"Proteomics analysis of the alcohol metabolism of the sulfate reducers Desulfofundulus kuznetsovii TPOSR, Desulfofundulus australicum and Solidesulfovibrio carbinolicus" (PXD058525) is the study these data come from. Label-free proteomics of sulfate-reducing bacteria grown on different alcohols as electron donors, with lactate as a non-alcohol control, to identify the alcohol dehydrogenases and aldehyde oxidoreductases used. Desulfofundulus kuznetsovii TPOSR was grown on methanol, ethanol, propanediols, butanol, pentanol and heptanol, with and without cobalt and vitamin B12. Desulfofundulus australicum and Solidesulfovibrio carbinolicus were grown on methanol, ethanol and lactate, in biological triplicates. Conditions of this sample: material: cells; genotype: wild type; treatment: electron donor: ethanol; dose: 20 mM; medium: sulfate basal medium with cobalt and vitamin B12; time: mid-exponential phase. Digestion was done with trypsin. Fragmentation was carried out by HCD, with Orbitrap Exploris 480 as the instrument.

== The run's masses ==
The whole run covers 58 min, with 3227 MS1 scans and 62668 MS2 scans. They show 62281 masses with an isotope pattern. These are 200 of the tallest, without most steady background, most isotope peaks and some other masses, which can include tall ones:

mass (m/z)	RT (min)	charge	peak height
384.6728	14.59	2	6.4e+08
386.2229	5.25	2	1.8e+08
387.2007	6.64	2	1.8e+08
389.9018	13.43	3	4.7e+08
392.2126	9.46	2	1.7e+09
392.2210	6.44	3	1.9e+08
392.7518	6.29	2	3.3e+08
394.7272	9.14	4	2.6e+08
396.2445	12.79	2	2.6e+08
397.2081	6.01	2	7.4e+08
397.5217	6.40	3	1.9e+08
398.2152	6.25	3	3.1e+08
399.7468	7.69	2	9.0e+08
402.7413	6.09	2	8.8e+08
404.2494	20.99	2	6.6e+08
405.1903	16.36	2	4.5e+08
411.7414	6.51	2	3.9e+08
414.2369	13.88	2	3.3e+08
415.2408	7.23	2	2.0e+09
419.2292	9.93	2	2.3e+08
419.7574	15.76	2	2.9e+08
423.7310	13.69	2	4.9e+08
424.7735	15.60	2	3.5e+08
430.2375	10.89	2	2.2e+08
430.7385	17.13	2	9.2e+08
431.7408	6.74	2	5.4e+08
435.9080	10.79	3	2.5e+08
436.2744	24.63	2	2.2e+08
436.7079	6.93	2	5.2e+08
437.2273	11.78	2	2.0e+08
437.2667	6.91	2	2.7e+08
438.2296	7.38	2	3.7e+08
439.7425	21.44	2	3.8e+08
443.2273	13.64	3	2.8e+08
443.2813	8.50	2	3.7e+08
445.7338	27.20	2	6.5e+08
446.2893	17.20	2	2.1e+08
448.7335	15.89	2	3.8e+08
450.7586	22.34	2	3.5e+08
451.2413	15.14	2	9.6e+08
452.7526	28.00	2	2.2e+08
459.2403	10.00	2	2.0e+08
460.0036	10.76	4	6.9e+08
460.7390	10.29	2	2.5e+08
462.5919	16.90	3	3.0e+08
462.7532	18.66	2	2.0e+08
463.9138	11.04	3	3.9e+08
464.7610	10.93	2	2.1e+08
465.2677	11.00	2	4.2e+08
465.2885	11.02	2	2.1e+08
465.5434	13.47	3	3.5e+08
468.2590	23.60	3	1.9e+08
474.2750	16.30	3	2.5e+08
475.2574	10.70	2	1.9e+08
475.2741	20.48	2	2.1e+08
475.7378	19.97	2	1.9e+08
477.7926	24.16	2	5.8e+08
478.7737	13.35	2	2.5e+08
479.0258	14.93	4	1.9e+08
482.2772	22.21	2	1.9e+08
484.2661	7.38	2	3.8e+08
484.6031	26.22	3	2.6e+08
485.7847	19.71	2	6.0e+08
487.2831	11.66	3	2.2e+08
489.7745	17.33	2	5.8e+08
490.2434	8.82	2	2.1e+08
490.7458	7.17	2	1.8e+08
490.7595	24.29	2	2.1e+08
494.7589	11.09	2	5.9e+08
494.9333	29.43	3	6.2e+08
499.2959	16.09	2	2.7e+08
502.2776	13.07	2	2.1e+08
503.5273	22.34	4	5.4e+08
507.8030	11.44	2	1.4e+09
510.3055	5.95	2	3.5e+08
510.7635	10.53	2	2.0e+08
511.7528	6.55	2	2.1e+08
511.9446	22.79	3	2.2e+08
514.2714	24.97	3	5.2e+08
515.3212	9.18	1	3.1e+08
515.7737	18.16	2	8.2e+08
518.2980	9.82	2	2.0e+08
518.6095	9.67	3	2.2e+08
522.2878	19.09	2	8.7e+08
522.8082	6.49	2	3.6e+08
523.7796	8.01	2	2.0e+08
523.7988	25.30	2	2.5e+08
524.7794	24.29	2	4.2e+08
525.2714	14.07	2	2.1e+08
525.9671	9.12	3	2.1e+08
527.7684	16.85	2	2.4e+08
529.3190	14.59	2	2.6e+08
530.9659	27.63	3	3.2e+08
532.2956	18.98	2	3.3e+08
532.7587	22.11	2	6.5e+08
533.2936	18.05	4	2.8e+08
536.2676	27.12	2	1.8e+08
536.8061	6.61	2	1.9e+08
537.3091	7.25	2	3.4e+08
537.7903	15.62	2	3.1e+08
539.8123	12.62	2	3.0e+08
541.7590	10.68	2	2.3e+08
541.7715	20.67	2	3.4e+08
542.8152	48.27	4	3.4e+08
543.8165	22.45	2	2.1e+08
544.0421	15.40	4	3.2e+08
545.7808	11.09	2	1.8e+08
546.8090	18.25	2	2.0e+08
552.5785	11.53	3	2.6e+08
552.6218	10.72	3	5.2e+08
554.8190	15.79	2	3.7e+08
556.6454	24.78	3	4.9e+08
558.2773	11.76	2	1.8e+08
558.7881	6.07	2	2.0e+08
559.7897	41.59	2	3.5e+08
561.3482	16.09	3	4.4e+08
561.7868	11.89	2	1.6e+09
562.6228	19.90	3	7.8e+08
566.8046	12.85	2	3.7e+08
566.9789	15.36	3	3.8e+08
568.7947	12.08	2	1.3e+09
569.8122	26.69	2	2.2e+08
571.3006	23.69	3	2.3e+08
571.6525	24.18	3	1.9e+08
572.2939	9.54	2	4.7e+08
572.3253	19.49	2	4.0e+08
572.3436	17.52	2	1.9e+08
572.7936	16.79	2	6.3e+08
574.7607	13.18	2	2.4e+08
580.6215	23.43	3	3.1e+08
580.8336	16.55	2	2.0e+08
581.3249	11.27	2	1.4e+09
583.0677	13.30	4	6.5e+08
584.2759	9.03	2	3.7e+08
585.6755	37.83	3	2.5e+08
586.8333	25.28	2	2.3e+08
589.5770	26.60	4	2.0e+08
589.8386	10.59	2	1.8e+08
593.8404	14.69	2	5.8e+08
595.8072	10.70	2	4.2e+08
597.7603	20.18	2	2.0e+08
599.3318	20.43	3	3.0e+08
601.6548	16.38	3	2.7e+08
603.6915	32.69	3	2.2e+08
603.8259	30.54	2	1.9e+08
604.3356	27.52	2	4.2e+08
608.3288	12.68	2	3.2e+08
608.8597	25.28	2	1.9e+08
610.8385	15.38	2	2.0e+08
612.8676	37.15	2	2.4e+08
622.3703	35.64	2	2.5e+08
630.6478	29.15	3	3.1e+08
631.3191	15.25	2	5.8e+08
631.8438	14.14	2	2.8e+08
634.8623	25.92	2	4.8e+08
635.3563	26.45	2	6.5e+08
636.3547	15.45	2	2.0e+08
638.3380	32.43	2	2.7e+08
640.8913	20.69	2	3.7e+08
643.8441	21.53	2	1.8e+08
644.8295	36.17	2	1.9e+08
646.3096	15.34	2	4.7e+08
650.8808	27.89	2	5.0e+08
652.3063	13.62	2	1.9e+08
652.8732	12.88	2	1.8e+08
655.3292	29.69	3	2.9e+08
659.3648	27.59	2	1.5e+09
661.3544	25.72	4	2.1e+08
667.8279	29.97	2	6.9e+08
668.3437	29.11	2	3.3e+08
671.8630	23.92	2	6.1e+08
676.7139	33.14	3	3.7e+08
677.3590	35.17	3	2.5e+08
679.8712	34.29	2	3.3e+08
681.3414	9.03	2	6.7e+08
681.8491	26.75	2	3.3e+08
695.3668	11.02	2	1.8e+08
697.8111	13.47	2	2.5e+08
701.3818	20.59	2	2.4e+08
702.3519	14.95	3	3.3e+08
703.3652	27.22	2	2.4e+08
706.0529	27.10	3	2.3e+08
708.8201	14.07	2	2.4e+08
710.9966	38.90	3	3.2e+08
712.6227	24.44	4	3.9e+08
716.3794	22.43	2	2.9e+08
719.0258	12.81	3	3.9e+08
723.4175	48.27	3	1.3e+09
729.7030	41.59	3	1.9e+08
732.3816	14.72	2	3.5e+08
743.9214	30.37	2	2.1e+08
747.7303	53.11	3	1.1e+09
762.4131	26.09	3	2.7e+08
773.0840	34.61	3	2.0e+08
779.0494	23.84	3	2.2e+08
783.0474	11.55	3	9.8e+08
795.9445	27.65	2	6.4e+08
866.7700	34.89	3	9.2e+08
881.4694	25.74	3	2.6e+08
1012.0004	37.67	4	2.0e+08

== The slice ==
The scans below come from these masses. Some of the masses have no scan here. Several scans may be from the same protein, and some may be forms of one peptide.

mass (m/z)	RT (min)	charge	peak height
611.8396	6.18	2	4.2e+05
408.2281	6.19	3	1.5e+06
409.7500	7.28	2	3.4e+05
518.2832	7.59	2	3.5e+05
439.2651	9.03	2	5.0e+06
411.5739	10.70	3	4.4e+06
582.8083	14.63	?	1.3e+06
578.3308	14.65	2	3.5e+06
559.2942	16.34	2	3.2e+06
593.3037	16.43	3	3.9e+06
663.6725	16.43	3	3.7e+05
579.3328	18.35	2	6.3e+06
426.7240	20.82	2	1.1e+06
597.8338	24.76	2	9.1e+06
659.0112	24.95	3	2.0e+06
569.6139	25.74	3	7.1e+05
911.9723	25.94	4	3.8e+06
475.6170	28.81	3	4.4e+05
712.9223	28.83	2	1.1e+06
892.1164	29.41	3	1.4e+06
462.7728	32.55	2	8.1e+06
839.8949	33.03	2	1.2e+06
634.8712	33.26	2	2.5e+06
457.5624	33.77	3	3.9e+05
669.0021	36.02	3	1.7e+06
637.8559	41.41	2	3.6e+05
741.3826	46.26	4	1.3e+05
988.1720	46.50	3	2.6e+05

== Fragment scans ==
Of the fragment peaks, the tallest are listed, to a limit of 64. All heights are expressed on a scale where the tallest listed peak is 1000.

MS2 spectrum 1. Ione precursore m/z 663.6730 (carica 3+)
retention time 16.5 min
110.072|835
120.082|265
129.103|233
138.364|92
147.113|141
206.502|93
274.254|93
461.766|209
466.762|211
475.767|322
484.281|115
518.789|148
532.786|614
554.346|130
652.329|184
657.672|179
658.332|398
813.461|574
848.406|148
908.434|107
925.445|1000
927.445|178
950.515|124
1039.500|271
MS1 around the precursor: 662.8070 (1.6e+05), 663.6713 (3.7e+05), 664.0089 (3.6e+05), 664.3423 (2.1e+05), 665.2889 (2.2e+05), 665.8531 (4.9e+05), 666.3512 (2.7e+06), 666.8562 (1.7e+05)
Possible identities:
  RAGAVVTASHNPSEFNGFK | probable, 90%
Marked peaks: {"y(8)": 925.45, "imm H": 110.07, "b(11)^2": 532.79, "b(9)": 813.46, "b(10)^2": 475.77, "y(9)": 1039.50, "imm F": 120.08, "y(1)-H2O": 129.10, "b(10)-H2O^2": 466.76, "precursor-H2O^3": 657.67, "b(17)^2": 848.41, "y(1)": 147.11, "b(6)": 554.35, "b(10)": 950.52, "y(18)-NH3^2": 908.43}

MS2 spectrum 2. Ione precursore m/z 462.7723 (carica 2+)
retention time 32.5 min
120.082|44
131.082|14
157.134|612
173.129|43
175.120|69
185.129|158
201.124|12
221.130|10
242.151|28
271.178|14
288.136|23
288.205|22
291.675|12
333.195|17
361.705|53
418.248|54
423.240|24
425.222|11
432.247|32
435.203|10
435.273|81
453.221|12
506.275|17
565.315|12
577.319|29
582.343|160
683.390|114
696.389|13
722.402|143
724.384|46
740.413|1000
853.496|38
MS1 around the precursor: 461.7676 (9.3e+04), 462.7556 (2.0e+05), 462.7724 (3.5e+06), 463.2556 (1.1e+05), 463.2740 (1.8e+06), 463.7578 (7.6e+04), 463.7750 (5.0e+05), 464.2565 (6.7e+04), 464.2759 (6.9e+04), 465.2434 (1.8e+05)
Possible identities:
  ALGTFFLR | secure, 99%
Marked peaks: {"y(6)": 740.41, "a(2)": 157.13, "y(4)": 582.34, "b(2)": 185.13, "y(6)-H2O": 722.40, "y(5)": 683.39, "y(3)": 435.27, "y(1)": 175.12, "y(3)-NH3": 418.25, "y(6)-H2O^2": 361.71, "imm F": 120.08, "y(7)": 853.50, "b(3)": 242.15, "y(2)": 288.21, "y(5)-H2O^2": 333.20, "y(2)-NH3": 271.18, "y(4)^2": 291.68, "y(4)-NH3": 565.32}

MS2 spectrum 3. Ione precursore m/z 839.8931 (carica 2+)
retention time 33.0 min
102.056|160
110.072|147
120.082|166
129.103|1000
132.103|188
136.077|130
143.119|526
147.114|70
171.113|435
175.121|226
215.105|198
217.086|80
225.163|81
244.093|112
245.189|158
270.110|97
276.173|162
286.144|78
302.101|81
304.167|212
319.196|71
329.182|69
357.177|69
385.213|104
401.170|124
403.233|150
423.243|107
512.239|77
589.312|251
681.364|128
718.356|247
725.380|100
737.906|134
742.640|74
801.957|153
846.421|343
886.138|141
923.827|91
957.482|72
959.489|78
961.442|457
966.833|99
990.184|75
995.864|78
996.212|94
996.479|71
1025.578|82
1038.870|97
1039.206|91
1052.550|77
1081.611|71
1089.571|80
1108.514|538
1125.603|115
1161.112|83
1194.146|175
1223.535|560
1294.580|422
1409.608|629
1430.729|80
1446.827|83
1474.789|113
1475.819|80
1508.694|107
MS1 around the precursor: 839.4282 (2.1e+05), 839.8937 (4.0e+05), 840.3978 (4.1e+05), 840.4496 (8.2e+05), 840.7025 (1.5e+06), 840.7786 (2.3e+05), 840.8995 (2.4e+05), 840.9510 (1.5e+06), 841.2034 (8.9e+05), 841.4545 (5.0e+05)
Possible identities:
  GIVDADFDQEWVER | secure, 99%
Marked peaks: {"y(11)": 1409.61, "y(9)": 1223.54, "y(8)": 1108.51, "a(2)": 143.12, "b(9)": 961.44, "b(2)": 171.11, "y(10)": 1294.58, "y(6)": 846.42, "y(4)": 589.31, "y(5)": 718.36, "y(1)": 175.12, "y(2)": 304.17, "internal VD": 215.11, "imm F": 120.08, "imm E": 102.06, "y(3)": 403.23, "internal VDAD": 401.17, "internal DQ": 244.09, "y(12)": 1508.69, "b(4)": 385.21, "internal DAD": 302.10, "internal VDA": 286.14}

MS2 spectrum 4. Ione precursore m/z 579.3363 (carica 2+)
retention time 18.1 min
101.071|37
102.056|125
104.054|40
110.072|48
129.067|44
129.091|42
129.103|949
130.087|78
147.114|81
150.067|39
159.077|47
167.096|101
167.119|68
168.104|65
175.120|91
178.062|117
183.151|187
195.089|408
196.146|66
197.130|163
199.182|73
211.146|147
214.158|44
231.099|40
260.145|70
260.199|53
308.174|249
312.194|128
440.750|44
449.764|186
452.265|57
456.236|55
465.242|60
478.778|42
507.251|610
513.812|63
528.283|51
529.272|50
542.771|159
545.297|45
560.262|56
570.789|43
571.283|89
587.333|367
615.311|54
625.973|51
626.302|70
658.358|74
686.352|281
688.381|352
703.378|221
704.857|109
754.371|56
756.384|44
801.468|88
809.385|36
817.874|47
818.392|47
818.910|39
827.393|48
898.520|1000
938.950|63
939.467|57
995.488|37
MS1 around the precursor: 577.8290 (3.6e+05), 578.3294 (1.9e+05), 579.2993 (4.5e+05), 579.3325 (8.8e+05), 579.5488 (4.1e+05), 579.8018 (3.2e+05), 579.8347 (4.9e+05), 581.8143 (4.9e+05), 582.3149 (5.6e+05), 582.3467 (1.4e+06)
Possible identities:
  MKPITPAPFR | probable, 90%
Marked peaks: {"y(8)": 898.52, "y(5)": 587.33, "y(6)": 688.38, "y(8)^2": 449.76, "internal PIT": 312.19, "y(1)": 175.12, "y(7)": 801.47, "b(2)": 260.15, "y(9)^2": 513.81, "imm M": 104.05}

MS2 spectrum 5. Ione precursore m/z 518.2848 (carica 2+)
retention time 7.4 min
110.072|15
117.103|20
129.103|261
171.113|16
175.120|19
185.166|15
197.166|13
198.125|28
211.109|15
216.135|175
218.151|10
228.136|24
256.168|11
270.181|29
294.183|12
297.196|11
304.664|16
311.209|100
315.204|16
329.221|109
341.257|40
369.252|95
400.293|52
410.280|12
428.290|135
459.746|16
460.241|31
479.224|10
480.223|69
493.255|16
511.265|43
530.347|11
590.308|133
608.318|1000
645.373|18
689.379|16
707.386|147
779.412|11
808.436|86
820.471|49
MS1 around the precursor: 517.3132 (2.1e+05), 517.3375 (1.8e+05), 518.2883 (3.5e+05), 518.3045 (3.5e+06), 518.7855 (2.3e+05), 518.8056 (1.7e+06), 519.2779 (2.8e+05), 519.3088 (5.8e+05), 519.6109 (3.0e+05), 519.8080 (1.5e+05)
Possible identities:
  VQYDQVKR | probable, 90%
Marked peaks: {"y(6)": 808.44, "y(7)-NH3^2": 460.24, "b(2)": 228.14, "y(1)": 175.12, "y(5)": 645.37, "y(7)-H2O^2": 459.75, "b(2)-NH3": 211.11, "y(4)": 530.35}

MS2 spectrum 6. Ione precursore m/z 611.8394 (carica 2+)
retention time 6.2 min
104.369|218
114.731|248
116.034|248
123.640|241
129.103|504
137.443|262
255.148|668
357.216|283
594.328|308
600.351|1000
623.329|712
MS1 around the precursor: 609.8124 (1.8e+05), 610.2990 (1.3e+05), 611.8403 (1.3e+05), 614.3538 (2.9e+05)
Possible identities:
  TLRHDPTVAGR | uncertain, 60%
Marked peaks: {"y(6)": 600.35, "b(5)": 623.33}

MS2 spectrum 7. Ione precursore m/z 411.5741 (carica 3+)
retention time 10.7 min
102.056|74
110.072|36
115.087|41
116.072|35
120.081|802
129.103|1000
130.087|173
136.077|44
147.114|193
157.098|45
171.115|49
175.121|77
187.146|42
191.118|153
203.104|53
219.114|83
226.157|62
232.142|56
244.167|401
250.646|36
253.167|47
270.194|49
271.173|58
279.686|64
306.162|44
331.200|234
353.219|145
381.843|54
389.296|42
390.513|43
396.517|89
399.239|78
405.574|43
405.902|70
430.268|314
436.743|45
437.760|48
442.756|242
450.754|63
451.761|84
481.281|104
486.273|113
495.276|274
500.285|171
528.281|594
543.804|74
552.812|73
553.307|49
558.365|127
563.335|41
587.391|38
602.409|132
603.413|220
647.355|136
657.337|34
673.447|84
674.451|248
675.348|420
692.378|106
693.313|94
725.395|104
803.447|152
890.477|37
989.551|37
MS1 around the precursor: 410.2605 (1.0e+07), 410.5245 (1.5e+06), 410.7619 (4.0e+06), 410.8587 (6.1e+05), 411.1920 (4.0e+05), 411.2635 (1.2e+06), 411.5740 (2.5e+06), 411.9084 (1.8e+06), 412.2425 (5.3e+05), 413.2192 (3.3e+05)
Possible identities:
  LREEFKVSPK | secure, 99%
Marked peaks: {"y(1)-H2O": 129.10, "imm F": 120.08, "b(4)": 528.28, "b(5)": 675.35, "y(2)": 244.17, "y(4)": 430.27, "b(8)^2": 495.28, "b(7)-H2O^2": 442.76, "y(3)": 331.20, "y(1)": 147.11, "y(1)-NH3": 130.09, "a(4)": 500.29, "b(3)-H2O^2": 191.12, "b(6)": 803.45, "y(6)^2": 353.22, "a(5)": 647.36, "y(5)": 558.37, "b(8)-H2O^2": 486.27, "b(7)^2": 451.76, "b(3)": 399.24, "imm E": 102.06, "b(9)^2": 543.80, "precursor-NH3^3": 405.90, "y(5)^2": 279.69, "y(2)-H2O": 226.16, "y(5)-NH3^2": 271.17, "b(2)": 270.19, "b(2)-NH3": 253.17, "y(3)-H2O^2": 157.10, "precursor-H2O^3": 405.57, "b(8)": 989.55, "b(5)-H2O": 657.34}

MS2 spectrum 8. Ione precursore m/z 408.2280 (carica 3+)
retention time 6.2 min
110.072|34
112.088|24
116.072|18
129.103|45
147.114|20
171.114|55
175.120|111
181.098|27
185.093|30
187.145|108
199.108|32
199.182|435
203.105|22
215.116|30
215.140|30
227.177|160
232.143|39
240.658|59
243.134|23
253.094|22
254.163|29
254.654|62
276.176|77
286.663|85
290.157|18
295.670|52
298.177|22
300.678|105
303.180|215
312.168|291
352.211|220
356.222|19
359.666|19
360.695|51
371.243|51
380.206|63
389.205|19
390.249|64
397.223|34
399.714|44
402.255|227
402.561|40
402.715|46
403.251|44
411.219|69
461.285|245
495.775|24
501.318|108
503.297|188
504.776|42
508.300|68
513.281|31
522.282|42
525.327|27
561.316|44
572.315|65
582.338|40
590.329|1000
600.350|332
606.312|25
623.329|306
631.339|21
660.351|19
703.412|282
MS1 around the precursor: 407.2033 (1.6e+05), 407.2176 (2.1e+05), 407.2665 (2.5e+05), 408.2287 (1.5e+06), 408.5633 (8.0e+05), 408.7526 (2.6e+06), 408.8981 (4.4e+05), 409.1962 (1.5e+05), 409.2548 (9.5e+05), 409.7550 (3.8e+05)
Possible identities:
  TLRHDPTVAGR | secure, 99%
Marked peaks: {"y(6)": 600.35, "b(5)": 623.33, "b(5)^2": 312.17, "y(3)": 303.18, "y(5)": 503.30, "y(1)": 175.12, "a(2)": 187.15, "y(6)^2": 300.68, "b(7)^2": 411.22, "b(4)": 508.30, "b(4)^2": 254.65, "b(3)": 371.24, "b(6)^2": 360.70, "y(10)^2": 561.32, "y(9)^2": 504.78, "internal LRHD": 522.28, "y(6)-H2O": 582.34, "y(2)": 232.14, "imm H": 110.07, "b(2)": 215.14, "y(2)-NH3": 215.12, "imm R-NH3": 112.09, "internal PTV": 298.18}

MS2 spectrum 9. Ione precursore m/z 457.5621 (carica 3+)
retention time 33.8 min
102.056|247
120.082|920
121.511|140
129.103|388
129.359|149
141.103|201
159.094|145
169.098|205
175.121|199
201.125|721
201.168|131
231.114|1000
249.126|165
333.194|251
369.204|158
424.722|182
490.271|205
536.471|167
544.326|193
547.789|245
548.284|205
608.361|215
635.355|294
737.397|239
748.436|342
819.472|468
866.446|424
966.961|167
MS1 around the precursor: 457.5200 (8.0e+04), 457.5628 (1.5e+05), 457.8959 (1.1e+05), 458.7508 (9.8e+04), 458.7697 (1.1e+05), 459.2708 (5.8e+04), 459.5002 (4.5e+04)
Possible identities:
  EFDLEEFKWK | secure, 99%
Marked peaks: {"imm F": 120.08, "y(6)": 866.45, "y(1)-H2O": 129.10, "y(2)": 333.19, "a(1)": 102.06, "y(8)^2": 547.79, "y(5)": 737.40, "y(4)": 608.36, "y(7)^2": 490.27, "y(6)-H2O^2": 424.72, "a(2)": 249.13, "y(5)^2": 369.20, "imm W": 159.09}

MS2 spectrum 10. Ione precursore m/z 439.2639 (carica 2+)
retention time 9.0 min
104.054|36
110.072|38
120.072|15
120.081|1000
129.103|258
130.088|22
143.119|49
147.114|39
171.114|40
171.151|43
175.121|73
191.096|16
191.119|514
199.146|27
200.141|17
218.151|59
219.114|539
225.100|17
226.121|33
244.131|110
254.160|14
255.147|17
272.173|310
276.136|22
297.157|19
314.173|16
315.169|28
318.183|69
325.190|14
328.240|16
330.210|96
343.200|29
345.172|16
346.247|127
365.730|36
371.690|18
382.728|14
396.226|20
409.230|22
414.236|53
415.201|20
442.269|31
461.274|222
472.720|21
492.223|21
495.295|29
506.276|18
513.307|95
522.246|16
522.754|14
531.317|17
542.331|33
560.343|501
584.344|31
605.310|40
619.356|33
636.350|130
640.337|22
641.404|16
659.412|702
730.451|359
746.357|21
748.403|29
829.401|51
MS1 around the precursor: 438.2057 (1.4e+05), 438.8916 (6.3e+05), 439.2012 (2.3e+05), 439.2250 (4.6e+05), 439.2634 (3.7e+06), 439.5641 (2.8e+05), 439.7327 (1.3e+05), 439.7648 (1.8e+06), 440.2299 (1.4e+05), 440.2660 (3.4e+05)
Possible identities:
  FAVVDKAK | secure, 99%
Marked peaks: {"imm F": 120.08, "y(6)": 659.41, "b(2)": 219.11, "a(2)": 191.12, "y(5)": 560.34, "y(7)": 730.45, "y(1)-H2O": 129.10, "y(4)": 461.27, "y(3)": 346.25, "internal DK": 244.13, "y(6)^2": 330.21, "b(3)": 318.18, "y(2)": 218.15, "internal VDKA": 414.24, "internal AV-CO": 143.12, "internal VV-CO": 171.15, "internal AV": 171.11, "y(1)": 147.11, "y(7)^2": 365.73, "y(5)-H2O": 542.33, "internal VDK": 343.20, "internal DKA": 315.17, "internal VV": 199.15, "y(1)-NH3": 130.09, "y(2)-H2O": 200.14, "y(6)-H2O": 641.40, "internal VVD": 314.17}
Probably co-isolated: KELAYPR (2+), giving y(1) 175.12, y(2) 272.17, b(4) 442.27, y(4) 506.28, y(5) 619.36, y(6) 748.40

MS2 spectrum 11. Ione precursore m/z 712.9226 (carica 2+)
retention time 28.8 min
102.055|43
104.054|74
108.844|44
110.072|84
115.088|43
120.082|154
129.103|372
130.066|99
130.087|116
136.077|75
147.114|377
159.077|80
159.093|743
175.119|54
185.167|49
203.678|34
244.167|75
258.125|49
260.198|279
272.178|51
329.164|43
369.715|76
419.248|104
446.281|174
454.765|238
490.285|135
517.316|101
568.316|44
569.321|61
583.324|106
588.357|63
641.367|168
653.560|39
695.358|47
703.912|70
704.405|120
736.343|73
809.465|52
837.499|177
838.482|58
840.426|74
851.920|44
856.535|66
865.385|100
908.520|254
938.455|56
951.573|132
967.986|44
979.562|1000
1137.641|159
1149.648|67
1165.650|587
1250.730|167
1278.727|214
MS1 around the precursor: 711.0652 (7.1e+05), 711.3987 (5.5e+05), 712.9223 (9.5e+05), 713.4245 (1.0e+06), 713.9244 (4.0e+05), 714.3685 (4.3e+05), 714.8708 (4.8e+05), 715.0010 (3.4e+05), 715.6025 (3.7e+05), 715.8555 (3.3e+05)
Possible identities:
  RLIEEPVAAWIK | secure, 99%
Marked peaks: {"b(9)": 979.56, "imm W": 159.09, "b(10)": 1165.65, "y(1)": 147.11, "y(1)-H2O": 129.10, "y(2)": 260.20, "b(8)": 908.52, "b(8)^2": 454.77, "b(11)": 1278.73, "b(7)": 837.50, "y(3)": 446.28, "b(5)": 641.37, "y(11)-H2O": 1250.73, "y(10)-H2O": 1137.64, "b(9)^2": 490.29, "a(9)": 951.57, "precursor-NH3^2": 704.41, "y(1)-NH3": 130.09, "b(10)^2": 583.32, "b(7)^2": 419.25, "y(4)": 517.32, "b(6)^2": 369.72, "precursor-H2O^2": 703.91, "y(5)": 588.36, "y(10)-H2O^2": 569.32, "internal AW": 258.13, "internal AAW": 329.16, "imm E": 102.06}

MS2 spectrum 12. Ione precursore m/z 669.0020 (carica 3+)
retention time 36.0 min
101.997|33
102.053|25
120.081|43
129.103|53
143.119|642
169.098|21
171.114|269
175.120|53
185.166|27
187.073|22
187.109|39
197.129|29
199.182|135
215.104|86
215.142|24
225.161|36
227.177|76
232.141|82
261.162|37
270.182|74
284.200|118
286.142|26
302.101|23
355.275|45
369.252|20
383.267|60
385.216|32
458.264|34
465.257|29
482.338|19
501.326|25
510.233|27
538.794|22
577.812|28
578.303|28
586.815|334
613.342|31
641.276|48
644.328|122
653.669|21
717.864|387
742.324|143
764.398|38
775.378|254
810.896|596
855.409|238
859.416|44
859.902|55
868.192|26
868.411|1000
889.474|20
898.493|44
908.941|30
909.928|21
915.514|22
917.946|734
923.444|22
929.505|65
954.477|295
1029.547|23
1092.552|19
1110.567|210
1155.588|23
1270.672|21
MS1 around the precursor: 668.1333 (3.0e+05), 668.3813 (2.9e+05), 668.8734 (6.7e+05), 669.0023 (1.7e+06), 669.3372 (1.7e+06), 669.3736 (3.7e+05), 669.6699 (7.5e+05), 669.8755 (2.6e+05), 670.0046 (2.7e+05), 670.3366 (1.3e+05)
Compared with scan 3, the neutral mass is about 326.21 Da heavier. Shared peaks include scan 3's b(2) and y(1). Shifted by that mass: scan 3's y(4) to 915.51 (y(7) here).
Possible identities:
  GIVDADFDQEWVERLGR | secure, 99%
Marked peaks: {"y(14)^2": 868.41, "y(15)^2": 917.95, "a(2)": 143.12, "y(13)^2": 810.90, "y(11)^2": 717.86, "y(9)^2": 586.82, "b(2)": 171.11, "y(12)^2": 775.38, "y(10)^2": 644.33, "internal VD": 215.10, "y(2)": 232.14, "b(3)": 270.18, "y(14)-NH3^2": 859.90, "y(1)": 175.12, "y(7)-NH3": 898.49, "imm F": 120.08, "internal VD-CO": 187.11, "y(7)^2": 458.26, "y(5)-NH3": 613.34, "y(15)-H2O^2": 908.94, "y(9)-NH3^2": 578.30, "y(9)-H2O^2": 577.81, "internal VDA": 286.14, "y(4)": 501.33, "internal DAD": 302.10, "y(9)-NH3": 1155.59, "internal DA": 187.07, "y(7)": 915.51}
Probably co-isolated: LLGVVLTMYDGR (2+), giving b(2) 227.18, b(3) 284.20, b(4) 383.27, b(5) 482.34, y(4) 510.23, y(5) 641.28, y(6) 742.32, y(7) 855.41, y(8) 954.48, y(10) 1110.57

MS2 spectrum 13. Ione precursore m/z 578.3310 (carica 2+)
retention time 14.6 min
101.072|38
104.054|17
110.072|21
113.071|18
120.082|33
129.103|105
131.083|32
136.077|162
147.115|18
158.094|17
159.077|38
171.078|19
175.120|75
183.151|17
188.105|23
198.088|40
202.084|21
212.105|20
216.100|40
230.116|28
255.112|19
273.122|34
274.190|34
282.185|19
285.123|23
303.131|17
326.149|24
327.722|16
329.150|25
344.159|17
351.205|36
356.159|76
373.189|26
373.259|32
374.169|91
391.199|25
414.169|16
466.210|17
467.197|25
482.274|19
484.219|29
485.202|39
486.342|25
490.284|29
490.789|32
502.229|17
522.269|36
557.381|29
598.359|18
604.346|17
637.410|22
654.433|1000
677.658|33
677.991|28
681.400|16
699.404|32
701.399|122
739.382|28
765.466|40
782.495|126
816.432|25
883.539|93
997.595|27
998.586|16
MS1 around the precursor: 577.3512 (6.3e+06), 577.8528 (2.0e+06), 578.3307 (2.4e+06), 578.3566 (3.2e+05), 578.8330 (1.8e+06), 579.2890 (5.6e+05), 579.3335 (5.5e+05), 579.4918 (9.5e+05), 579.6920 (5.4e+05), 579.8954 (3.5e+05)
Possible identities:
  ASNTQPALVVR | secure, 99%
Marked peaks: {"y(6)": 654.43, "y(7)": 782.50, "y(8)": 883.54, "b(4)": 374.17, "b(4)-H2O": 356.16, "y(1)": 175.12, "internal NT-H2O": 198.09, "internal NT": 216.10, "y(7)-NH3": 765.47, "b(5)-NH3": 485.20, "b(2)": 159.08, "imm Q": 101.07, "b(3)": 273.12, "y(2)": 274.19, "a(2)": 131.08, "y(9)-NH3^2": 490.79, "y(3)": 373.26, "b(5)-H2O": 484.22, "y(5)": 557.38, "y(9)-H2O^2": 490.28, "internal TQ": 230.12, "y(9)": 997.60, "y(4)": 486.34, "internal NTQ-H2O": 326.15, "internal NT-CO": 188.11, "internal SNT-H2O": 285.12, "y(6)-NH3": 637.41, "internal SN": 202.08, "internal TQ-H2O": 212.11, "b(3)-H2O": 255.11, "internal PAL": 282.19, "internal NTQ": 344.16, "y(1)-NH3": 158.09, "internal SNT": 303.13, "b(5)": 502.23, "y(6)^2": 327.72}

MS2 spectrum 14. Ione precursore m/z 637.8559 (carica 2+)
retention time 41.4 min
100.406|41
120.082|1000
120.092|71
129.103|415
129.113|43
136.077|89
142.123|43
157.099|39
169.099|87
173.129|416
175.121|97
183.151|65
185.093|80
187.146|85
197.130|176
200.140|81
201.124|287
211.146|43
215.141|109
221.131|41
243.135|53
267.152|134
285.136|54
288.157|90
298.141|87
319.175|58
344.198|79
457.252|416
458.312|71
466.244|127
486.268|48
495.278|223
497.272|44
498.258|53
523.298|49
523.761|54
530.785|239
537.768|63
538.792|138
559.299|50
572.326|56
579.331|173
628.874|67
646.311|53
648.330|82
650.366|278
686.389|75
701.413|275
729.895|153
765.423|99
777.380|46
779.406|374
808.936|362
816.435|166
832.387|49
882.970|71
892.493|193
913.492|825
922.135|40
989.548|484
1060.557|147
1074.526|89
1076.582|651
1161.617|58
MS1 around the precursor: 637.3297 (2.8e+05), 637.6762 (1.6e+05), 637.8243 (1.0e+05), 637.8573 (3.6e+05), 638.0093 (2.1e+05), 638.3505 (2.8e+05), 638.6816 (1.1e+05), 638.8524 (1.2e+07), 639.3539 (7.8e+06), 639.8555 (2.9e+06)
Possible identities:
  LTFPDGWGLLR | secure, 99%
Marked peaks: {"imm F": 120.08, "y(8)": 913.49, "y(8)^2": 457.25, "y(6)": 701.41, "y(9)^2": 530.79, "b(2)-H2O": 197.13, "y(7)": 816.44, "y(9)": 1060.56, "b(2)": 215.14, "y(1)": 175.12, "a(2)": 187.15, "b(3)-H2O": 344.20, "y(4)": 458.31, "y(10)": 1161.62, "imm R": 129.11}
Probably co-isolated: TVSPLEALFGSR (2+), giving b(2) 201.12, b(3) 288.16, y(3) 319.18, y(4) 466.24, y(5) 579.33, y(6) 650.37, y(7) 779.41, y(8) 892.49, y(9) 989.55, y(10) 1076.58

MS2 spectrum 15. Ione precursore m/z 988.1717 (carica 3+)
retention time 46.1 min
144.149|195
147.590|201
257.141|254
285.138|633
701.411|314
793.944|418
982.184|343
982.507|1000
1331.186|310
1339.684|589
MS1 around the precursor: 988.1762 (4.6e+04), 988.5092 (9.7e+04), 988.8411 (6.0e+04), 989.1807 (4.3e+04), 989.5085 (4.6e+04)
Possible identities:
  HFTNGYDVIDVDGVRLTFPDGWGLLR | uncertain, 60%
Marked peaks: {"precursor-NH3^3": 982.51, "b(2)": 285.14, "y(24)^2": 1339.68, "y(14)^2": 793.94, "y(6)": 701.41, "y(24)-NH3^2": 1331.19, "a(2)": 257.14}

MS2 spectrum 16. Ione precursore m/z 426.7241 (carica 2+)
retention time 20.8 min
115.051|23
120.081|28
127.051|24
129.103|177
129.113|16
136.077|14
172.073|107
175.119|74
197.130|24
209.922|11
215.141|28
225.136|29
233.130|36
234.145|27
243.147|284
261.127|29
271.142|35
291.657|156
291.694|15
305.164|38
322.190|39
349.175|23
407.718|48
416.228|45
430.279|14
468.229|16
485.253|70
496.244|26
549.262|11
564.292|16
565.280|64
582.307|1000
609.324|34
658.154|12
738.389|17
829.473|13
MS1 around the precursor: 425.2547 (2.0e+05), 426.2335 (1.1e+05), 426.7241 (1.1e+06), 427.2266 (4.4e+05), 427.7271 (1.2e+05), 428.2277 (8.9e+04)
Possible identities:
  GGGVPYFR | secure, 99%
Marked peaks: {"y(4)": 582.31, "a(4)": 243.15, "y(4)^2": 291.66, "b(3)": 172.07, "y(1)": 175.12, "y(3)": 485.25, "y(4)-NH3": 565.28, "y(2)": 322.19, "y(2)-NH3": 305.16, "internal PY-CO": 233.13, "b(4)": 271.14, "internal PY": 261.13, "imm F": 120.08, "internal VP": 197.13, "b(2)": 115.05, "y(3)-NH3": 468.23, "y(4)-H2O": 564.29, "imm R": 129.11, "imm Y": 136.08}

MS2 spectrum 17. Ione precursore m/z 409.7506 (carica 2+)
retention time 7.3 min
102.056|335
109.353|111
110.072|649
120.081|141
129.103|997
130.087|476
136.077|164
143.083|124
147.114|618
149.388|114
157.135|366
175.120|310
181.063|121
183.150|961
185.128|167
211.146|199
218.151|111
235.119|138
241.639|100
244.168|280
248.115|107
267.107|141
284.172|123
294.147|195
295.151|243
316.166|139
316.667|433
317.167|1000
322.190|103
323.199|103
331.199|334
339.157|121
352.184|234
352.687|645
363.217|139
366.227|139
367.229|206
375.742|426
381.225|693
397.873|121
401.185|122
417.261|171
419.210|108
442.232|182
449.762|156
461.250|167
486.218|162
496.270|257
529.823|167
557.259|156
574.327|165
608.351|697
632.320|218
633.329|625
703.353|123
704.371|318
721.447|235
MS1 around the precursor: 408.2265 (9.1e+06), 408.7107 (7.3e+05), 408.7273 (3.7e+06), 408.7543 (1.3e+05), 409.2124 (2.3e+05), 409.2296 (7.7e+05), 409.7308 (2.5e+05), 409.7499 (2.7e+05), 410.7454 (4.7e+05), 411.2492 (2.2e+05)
Possible identities: unknown

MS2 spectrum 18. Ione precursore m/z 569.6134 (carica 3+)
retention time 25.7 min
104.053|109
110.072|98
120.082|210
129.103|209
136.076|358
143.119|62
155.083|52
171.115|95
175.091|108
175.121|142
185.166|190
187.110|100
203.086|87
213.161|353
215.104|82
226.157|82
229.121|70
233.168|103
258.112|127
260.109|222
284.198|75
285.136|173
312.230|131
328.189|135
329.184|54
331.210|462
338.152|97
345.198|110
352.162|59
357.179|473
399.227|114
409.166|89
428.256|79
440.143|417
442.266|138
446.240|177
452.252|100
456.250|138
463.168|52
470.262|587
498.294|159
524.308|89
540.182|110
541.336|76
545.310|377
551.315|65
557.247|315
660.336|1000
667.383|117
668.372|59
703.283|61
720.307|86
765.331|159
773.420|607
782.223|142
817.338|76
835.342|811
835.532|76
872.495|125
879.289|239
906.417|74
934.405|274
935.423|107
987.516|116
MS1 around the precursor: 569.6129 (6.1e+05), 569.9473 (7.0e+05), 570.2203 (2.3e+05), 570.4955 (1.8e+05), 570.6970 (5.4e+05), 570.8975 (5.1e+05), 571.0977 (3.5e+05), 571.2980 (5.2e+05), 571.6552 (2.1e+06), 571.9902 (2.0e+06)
Possible identities:
  HFTNGYDVIDVDGVR | secure, 99%
Marked peaks: {"y(6)": 660.34, "b(7)": 835.34, "y(7)": 773.42, "y(3)": 331.21, "y(5)": 545.31, "imm Y": 136.08, "internal VI": 213.16, "b(5)": 557.25, "b(8)": 934.41, "imm F": 120.08, "internal VI-CO": 185.17, "y(4)": 446.24, "b(2)": 285.14, "y(1)": 175.12, "internal DVI": 328.19, "y(8)": 872.50, "y(9)": 987.52, "imm H": 110.07, "b(7)-H2O^2": 409.17, "b(6)": 720.31, "y(4)-NH3^2": 215.10, "b(7)-H2O": 817.34, "a(8)": 906.42, "internal ID": 229.12, "b(6)-NH3": 703.28}

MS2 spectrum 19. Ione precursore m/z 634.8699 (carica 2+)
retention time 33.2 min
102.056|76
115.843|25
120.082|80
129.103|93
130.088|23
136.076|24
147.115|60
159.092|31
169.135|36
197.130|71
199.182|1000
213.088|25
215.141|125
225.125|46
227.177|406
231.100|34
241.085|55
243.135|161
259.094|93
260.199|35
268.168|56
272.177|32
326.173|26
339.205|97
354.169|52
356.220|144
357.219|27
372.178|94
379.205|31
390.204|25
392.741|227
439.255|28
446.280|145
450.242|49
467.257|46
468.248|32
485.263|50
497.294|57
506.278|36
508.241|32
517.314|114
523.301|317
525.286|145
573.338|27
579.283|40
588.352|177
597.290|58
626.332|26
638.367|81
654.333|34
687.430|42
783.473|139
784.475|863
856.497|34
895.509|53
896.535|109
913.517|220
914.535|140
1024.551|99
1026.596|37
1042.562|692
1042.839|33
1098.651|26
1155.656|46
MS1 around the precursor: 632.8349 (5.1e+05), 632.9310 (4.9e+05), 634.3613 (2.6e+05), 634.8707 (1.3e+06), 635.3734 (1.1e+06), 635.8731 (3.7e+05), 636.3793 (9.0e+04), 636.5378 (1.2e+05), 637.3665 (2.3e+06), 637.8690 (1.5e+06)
Relative to scan 11, the neutral mass is about 156.11 Da lighter. Shared peaks include that scan's y(1), y(2), y(3), y(4) and y(5). Shifted by that mass: that scan's b(5) to 485.26 (b(4) here).
Possible identities:
  LIEEPVAAWIK | secure, 99%
Marked peaks: {"a(2)": 199.18, "y(7)": 784.48, "y(9)": 1042.56, "b(2)": 227.18, "y(7)^2": 392.74, "y(8)": 913.52, "y(5)": 588.35, "internal IE": 243.14, "y(3)": 446.28, "internal PVAAW": 525.29, "b(3)": 356.22, "internal IE-CO": 215.14, "y(4)": 517.31, "y(9)-H2O": 1024.55, "internal PVAA": 339.21, "internal IEE": 372.18, "y(1)-H2O": 129.10, "internal EE": 259.09, "internal PVAAWI": 638.37, "imm E": 102.06, "internal PV": 197.13, "y(1)": 147.12, "internal PVA": 268.17, "internal EE-H2O": 241.09, "y(8)-H2O": 895.51, "internal IEE-H2O": 354.17, "b(4)": 485.26, "internal IE-H2O": 225.13, "y(10)": 1155.66, "b(4)-H2O": 467.26, "y(6)": 687.43, "internal PV-CO": 169.14, "y(2)": 260.20, "internal EE-CO": 231.10, "imm W": 159.09, "internal EPV": 326.17, "y(1)-NH3": 130.09}

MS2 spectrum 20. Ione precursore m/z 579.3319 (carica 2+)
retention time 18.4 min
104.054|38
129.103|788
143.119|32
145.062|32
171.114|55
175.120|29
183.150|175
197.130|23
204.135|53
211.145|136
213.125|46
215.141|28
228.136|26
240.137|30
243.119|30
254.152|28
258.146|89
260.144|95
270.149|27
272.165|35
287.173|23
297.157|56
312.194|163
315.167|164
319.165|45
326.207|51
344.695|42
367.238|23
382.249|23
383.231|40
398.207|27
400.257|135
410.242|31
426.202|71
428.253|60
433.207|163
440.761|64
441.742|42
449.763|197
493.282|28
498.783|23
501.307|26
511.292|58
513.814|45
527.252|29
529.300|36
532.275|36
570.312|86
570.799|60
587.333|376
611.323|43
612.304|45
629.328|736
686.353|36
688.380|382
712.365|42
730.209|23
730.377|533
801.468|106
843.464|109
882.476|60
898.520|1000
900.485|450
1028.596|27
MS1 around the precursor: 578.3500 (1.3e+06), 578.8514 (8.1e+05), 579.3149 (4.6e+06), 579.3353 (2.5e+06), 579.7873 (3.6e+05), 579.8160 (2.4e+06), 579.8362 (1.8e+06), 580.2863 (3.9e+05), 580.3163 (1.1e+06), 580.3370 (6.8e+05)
The same precursor as scan 4 and at about the same time. The peaks in common include that scan's b(2), y(1), y(5), y(6), y(7), y(8), y(8)^2 and y(9)^2.
Possible identities:
  MKPITPAPFR | secure, 99%
Marked peaks: {"y(8)": 898.52, "y(6)": 688.38, "y(5)": 587.33, "y(8)^2": 449.76, "internal PIT": 312.19, "y(7)": 801.47, "b(2)": 260.14, "y(5)-NH3": 570.31, "y(8)-H2O^2": 440.76, "y(9)^2": 513.81, "y(6)^2": 344.70, "internal ITPA": 383.23, "imm M": 104.05, "b(2)-NH3": 243.12, "y(1)": 175.12, "internal TPA": 270.15}
Probably co-isolated: SGLGLTPVNDGK (2+), giving b(2) 145.06, y(2) 204.14, b(3) 258.15, b(4) 315.17, y(3) 319.17, b(5) 428.25, y(4) 433.21, b(6) 529.30, y(5) 532.28, y(6) 629.33, y(7) 730.38, y(8) 843.46, y(9) 900.49

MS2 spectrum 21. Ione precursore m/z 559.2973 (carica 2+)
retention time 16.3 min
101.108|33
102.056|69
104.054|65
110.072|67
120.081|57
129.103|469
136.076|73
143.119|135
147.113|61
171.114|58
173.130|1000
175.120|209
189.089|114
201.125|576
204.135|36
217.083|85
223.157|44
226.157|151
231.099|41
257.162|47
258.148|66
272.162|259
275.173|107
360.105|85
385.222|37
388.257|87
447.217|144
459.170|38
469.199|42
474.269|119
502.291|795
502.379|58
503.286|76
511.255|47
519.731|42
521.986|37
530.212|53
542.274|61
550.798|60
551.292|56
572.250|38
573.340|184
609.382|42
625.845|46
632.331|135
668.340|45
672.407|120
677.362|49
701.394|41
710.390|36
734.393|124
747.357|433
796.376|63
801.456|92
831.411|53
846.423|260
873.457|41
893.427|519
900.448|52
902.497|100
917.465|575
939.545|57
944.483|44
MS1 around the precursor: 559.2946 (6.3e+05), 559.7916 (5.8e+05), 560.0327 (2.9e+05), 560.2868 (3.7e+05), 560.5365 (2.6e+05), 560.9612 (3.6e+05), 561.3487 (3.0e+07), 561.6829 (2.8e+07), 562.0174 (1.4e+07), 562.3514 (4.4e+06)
Possible identities:
  SLAVDEDIQK | probable, 90%
Marked peaks: {"a(2)": 173.13, "b(2)": 201.13, "y(8)": 917.47, "y(1)-H2O": 129.10, "y(6)": 747.36, "y(7)": 846.42, "b(3)": 272.16, "y(5)": 632.33, "internal AV-CO": 143.12, "y(2)": 275.17, "y(3)": 388.26, "internal DED": 360.11, "y(4)": 503.29, "imm E": 102.06, "y(2)-NH3": 258.15, "y(1)": 147.11, "internal AV": 171.11, "y(2)-H2O": 257.16, "imm K": 101.11}
Probably co-isolated: SETEVVAIDR (2+), giving y(1) 175.12, b(2) 217.08, y(4) 474.27, y(5) 573.34, y(6) 672.41, y(7) 801.46, y(8) 902.50

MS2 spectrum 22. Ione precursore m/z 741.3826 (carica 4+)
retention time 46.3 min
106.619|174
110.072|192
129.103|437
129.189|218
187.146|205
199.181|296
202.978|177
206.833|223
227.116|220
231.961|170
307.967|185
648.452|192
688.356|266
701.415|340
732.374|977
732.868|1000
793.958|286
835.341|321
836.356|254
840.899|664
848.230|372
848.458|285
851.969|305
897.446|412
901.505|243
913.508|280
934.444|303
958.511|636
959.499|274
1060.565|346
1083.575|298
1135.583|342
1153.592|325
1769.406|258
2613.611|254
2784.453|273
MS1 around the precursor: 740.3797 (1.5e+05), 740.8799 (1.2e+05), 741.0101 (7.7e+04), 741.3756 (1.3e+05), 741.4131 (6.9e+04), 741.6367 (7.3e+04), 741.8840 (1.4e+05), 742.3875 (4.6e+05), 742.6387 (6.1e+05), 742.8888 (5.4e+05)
Possible identities:
  HFTNGYDVIDVDGVRLTFPDGWGLLR | uncertain, 60%
Marked peaks: {"y(17)^2": 958.51, "y(9)": 1060.57, "y(6)": 701.42, "b(7)": 835.34, "imm H": 110.07}

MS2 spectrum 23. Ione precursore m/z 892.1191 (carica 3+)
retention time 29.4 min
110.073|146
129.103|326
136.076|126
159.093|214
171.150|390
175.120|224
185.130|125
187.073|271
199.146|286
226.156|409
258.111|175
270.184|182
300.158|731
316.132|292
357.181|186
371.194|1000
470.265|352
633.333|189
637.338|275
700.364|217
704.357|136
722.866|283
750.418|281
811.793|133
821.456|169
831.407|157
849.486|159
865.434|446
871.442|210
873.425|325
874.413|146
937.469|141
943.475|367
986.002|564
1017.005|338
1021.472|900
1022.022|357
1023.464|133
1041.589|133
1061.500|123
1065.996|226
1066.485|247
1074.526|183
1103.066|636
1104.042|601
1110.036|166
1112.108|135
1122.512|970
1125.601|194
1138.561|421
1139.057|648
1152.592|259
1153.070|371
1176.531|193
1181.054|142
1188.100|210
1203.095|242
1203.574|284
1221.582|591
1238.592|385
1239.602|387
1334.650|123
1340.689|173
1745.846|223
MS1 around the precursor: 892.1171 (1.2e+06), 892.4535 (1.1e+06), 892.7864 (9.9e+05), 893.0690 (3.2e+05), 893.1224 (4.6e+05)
Possible identities:
  VVAEGADFGVGLDGDADRIGVVDNTGR | probable, 90%
Marked peaks: {"y(23)^2 iso1": 1139.06, "y(17)^2": 865.43, "y(23)^2": 1138.56, "a(2)": 171.15, "y(25)^2": 1238.59, "y(19)^2": 943.48, "y(20)^2": 1017.01, "b(2)": 199.15, "y(14)^2": 722.87, "y(24)^2": 1203.10, "y(21)-NH3^2": 1066.00, "y(1)": 175.12, "y(21)^2": 1074.53, "b(3)": 270.18, "y(22)^2": 1110.04}
Probably co-isolated: WEIDPSHAYNDGIDETMSIDHTK (3+), giving b(2) 316.13, y(6) 700.36, y(7) 831.41, y(9) 1061.50, y(10) 1176.53

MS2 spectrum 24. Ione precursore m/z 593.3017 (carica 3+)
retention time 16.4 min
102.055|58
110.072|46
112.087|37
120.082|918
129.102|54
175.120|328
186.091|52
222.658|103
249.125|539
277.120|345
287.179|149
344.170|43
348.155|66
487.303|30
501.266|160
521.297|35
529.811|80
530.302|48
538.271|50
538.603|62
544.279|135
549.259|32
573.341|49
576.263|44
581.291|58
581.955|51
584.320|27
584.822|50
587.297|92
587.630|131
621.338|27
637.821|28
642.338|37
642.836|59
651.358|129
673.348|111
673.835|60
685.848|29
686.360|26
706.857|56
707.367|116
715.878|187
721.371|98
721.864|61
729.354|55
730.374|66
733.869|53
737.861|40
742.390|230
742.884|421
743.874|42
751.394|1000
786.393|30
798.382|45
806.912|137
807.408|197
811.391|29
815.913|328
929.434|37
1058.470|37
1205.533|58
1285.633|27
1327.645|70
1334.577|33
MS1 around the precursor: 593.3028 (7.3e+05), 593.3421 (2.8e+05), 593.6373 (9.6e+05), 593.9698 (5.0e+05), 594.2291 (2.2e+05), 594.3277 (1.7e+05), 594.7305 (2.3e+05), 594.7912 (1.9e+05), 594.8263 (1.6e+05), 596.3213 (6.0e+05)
Possible identities:
  FEAENETRLDEIRR | secure, 99%
Marked peaks: {"y(12)^2": 751.39, "imm F": 120.08, "a(2)": 249.13, "y(12)-NH3^2": 742.88, "b(2)": 277.12, "y(1)": 175.12, "y(13)^2": 815.91, "y(12)-H2O^2": 742.39, "y(13)-NH3^2": 807.41, "y(11)^2": 715.88, "y(12)^3": 501.27, "y(4)^2": 287.18, "y(13)-H2O^2": 806.91, "y(13)^3": 544.28, "precursor-NH3^3": 587.63, "y(10)^2": 651.36, "y(11)-NH3^2": 707.37, "y(3)^2": 222.66, "precursor-H2O^3": 587.30, "y(8)^2": 529.81, "b(3)": 348.16, "y(10)-NH3^2": 642.84, "imm E": 102.06, "b(10)": 1205.53, "y(11)-H2O^2": 706.86, "y(4)": 573.34, "y(10)-H2O^2": 642.34, "imm R-NH3": 112.09, "y(8)-NH3^2": 521.30, "b(11)": 1334.58}

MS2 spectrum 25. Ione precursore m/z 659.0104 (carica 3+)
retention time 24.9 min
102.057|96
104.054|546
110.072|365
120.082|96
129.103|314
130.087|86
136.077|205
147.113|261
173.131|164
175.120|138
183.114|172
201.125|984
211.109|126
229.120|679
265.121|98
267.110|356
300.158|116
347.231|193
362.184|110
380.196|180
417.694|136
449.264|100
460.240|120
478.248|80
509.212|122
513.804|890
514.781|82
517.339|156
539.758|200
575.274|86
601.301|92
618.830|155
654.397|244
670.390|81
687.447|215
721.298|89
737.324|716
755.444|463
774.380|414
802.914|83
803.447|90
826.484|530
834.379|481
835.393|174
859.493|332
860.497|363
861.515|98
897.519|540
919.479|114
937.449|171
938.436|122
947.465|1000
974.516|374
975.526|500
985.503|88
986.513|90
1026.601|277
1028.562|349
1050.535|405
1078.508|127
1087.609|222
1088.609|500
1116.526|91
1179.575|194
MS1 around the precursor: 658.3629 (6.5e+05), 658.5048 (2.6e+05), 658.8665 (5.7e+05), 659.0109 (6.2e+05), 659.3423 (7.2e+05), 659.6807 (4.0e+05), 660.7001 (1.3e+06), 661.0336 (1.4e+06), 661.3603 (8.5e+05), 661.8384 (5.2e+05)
Possible identities:
  DIAAHGGDPLMAATGHSLIK | secure, 98%
Marked peaks: {"b(10)": 947.47, "a(2)": 201.13, "b(8)": 737.32, "b(2)": 229.12, "imm M": 104.05, "y(9)": 897.52, "y(8)": 826.48, "b(9)": 834.38, "y(7)": 755.44, "imm H": 110.07, "y(10)": 1028.56, "y(1)-H2O": 129.10, "y(1)": 147.11, "y(6)": 654.40, "b(11)^2": 539.76, "b(9)^2": 417.69, "b(11)": 1078.51, "b(2)-H2O": 211.11, "b(3)": 300.16, "y(9)^2": 449.26, "y(1)-NH3": 130.09, "b(12)^2": 575.27, "y(16)^2": 802.91, "y(10)^2": 514.78}

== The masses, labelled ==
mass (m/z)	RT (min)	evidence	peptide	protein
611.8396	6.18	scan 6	TLRHDPTVAGR (uncertain)	B12-binding domain-containing radical SAM protein (A0A4P6HQX3), if the peptide is right
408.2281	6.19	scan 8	TLRHDPTVAGR	B12-binding domain-containing radical SAM protein (A0A4P6HQX3)
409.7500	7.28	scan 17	no label	-
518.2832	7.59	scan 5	VQYDQVKR	Initiator Rep protein WH1 domain-containing protein (A0A4P6I6C8)
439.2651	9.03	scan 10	FAVVDKAK	Phosphomannomutase (A0A4P6HLJ6)
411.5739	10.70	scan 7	LREEFKVSPK	Initiator Rep protein WH1 domain-containing protein (A0A4P6I6C8)
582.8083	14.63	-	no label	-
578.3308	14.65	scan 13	ASNTQPALVVR	Phosphomannomutase (A0A4P6HLJ6)
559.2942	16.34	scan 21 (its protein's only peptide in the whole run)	SLAVDEDIQK	GNAT family N-acetyltransferase (A0A4P6HLT7) (rests on one peptide)
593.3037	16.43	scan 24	FEAENETRLDEIRR	Phosphomannomutase (A0A4P6HLJ6)
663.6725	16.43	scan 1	RAGAVVTASHNPSEFNGFK	Phosphomannomutase (A0A4P6HLJ6)
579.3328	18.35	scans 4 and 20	MKPITPAPFR	Phosphomannomutase (A0A4P6HLJ6)
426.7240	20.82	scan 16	GGGVPYFR	B12-binding domain-containing radical SAM protein (A0A4P6HQX3)
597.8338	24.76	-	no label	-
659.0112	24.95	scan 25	DIAAHGGDPLMAATGHSLIK	Phosphomannomutase (A0A4P6HLJ6)
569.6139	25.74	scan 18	HFTNGYDVIDVDGVR	Phosphomannomutase (A0A4P6HLJ6)
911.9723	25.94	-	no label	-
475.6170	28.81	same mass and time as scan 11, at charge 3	RLIEEPVAAWIK	Phosphomannomutase (A0A4P6HLJ6)
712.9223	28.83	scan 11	RLIEEPVAAWIK	Phosphomannomutase (A0A4P6HLJ6)
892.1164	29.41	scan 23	VVAEGADFGVGLDGDADRIGVVDNTGR	Phosphomannomutase (A0A4P6HLJ6)
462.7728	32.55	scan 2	ALGTFFLR	Phosphomannomutase (A0A4P6HLJ6)
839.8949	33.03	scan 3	GIVDADFDQEWVER	Phosphomannomutase (A0A4P6HLJ6)
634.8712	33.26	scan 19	LIEEPVAAWIK	Phosphomannomutase (A0A4P6HLJ6)
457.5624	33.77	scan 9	EFDLEEFKWK	Initiator Rep protein WH1 domain-containing protein (A0A4P6I6C8)
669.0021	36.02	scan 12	GIVDADFDQEWVERLGR	Phosphomannomutase (A0A4P6HLJ6)
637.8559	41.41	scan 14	LTFPDGWGLLR	Phosphomannomutase (A0A4P6HLJ6)
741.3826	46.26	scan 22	HFTNGYDVIDVDGVRLTFPDGWGLLR (uncertain)	Phosphomannomutase (A0A4P6HLJ6), if the peptide is right
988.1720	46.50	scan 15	HFTNGYDVIDVDGVRLTFPDGWGLLR (uncertain)	Phosphomannomutase (A0A4P6HLJ6), if the peptide is right

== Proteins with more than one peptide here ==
- Scans 1, 2, 3, 4, 10, 11, 12, 13, 14, 18, 19, 20, 23, 24 and 25: 14 peptides of Phosphomannomutase (C3Y92_12555, A0A4P6HLJ6, Solidesulfovibrio carbinolicus). These scans cover residues 1-10, 16-40, 95-113, 225-251, 288-307, 381-388 and 390-451 of its 454 residues. Scans 15 and 22 may belong here too.
- Scans 5, 7 and 9: 3 peptides of Initiator Rep protein WH1 domain-containing protein (C3Y92_20650, A0A4P6I6C8, Solidesulfovibrio carbinolicus). These scans cover residues 51-60, 93-100 and 146-155 of its 210 residues.
- Scans 8 and 16: 2 peptides of B12-binding domain-containing radical SAM protein (C3Y92_18920, A0A4P6HQX3, Solidesulfovibrio carbinolicus). These scans cover residues 244-251 and 520-530 of its 532 residues. Scan 6 may belong here too.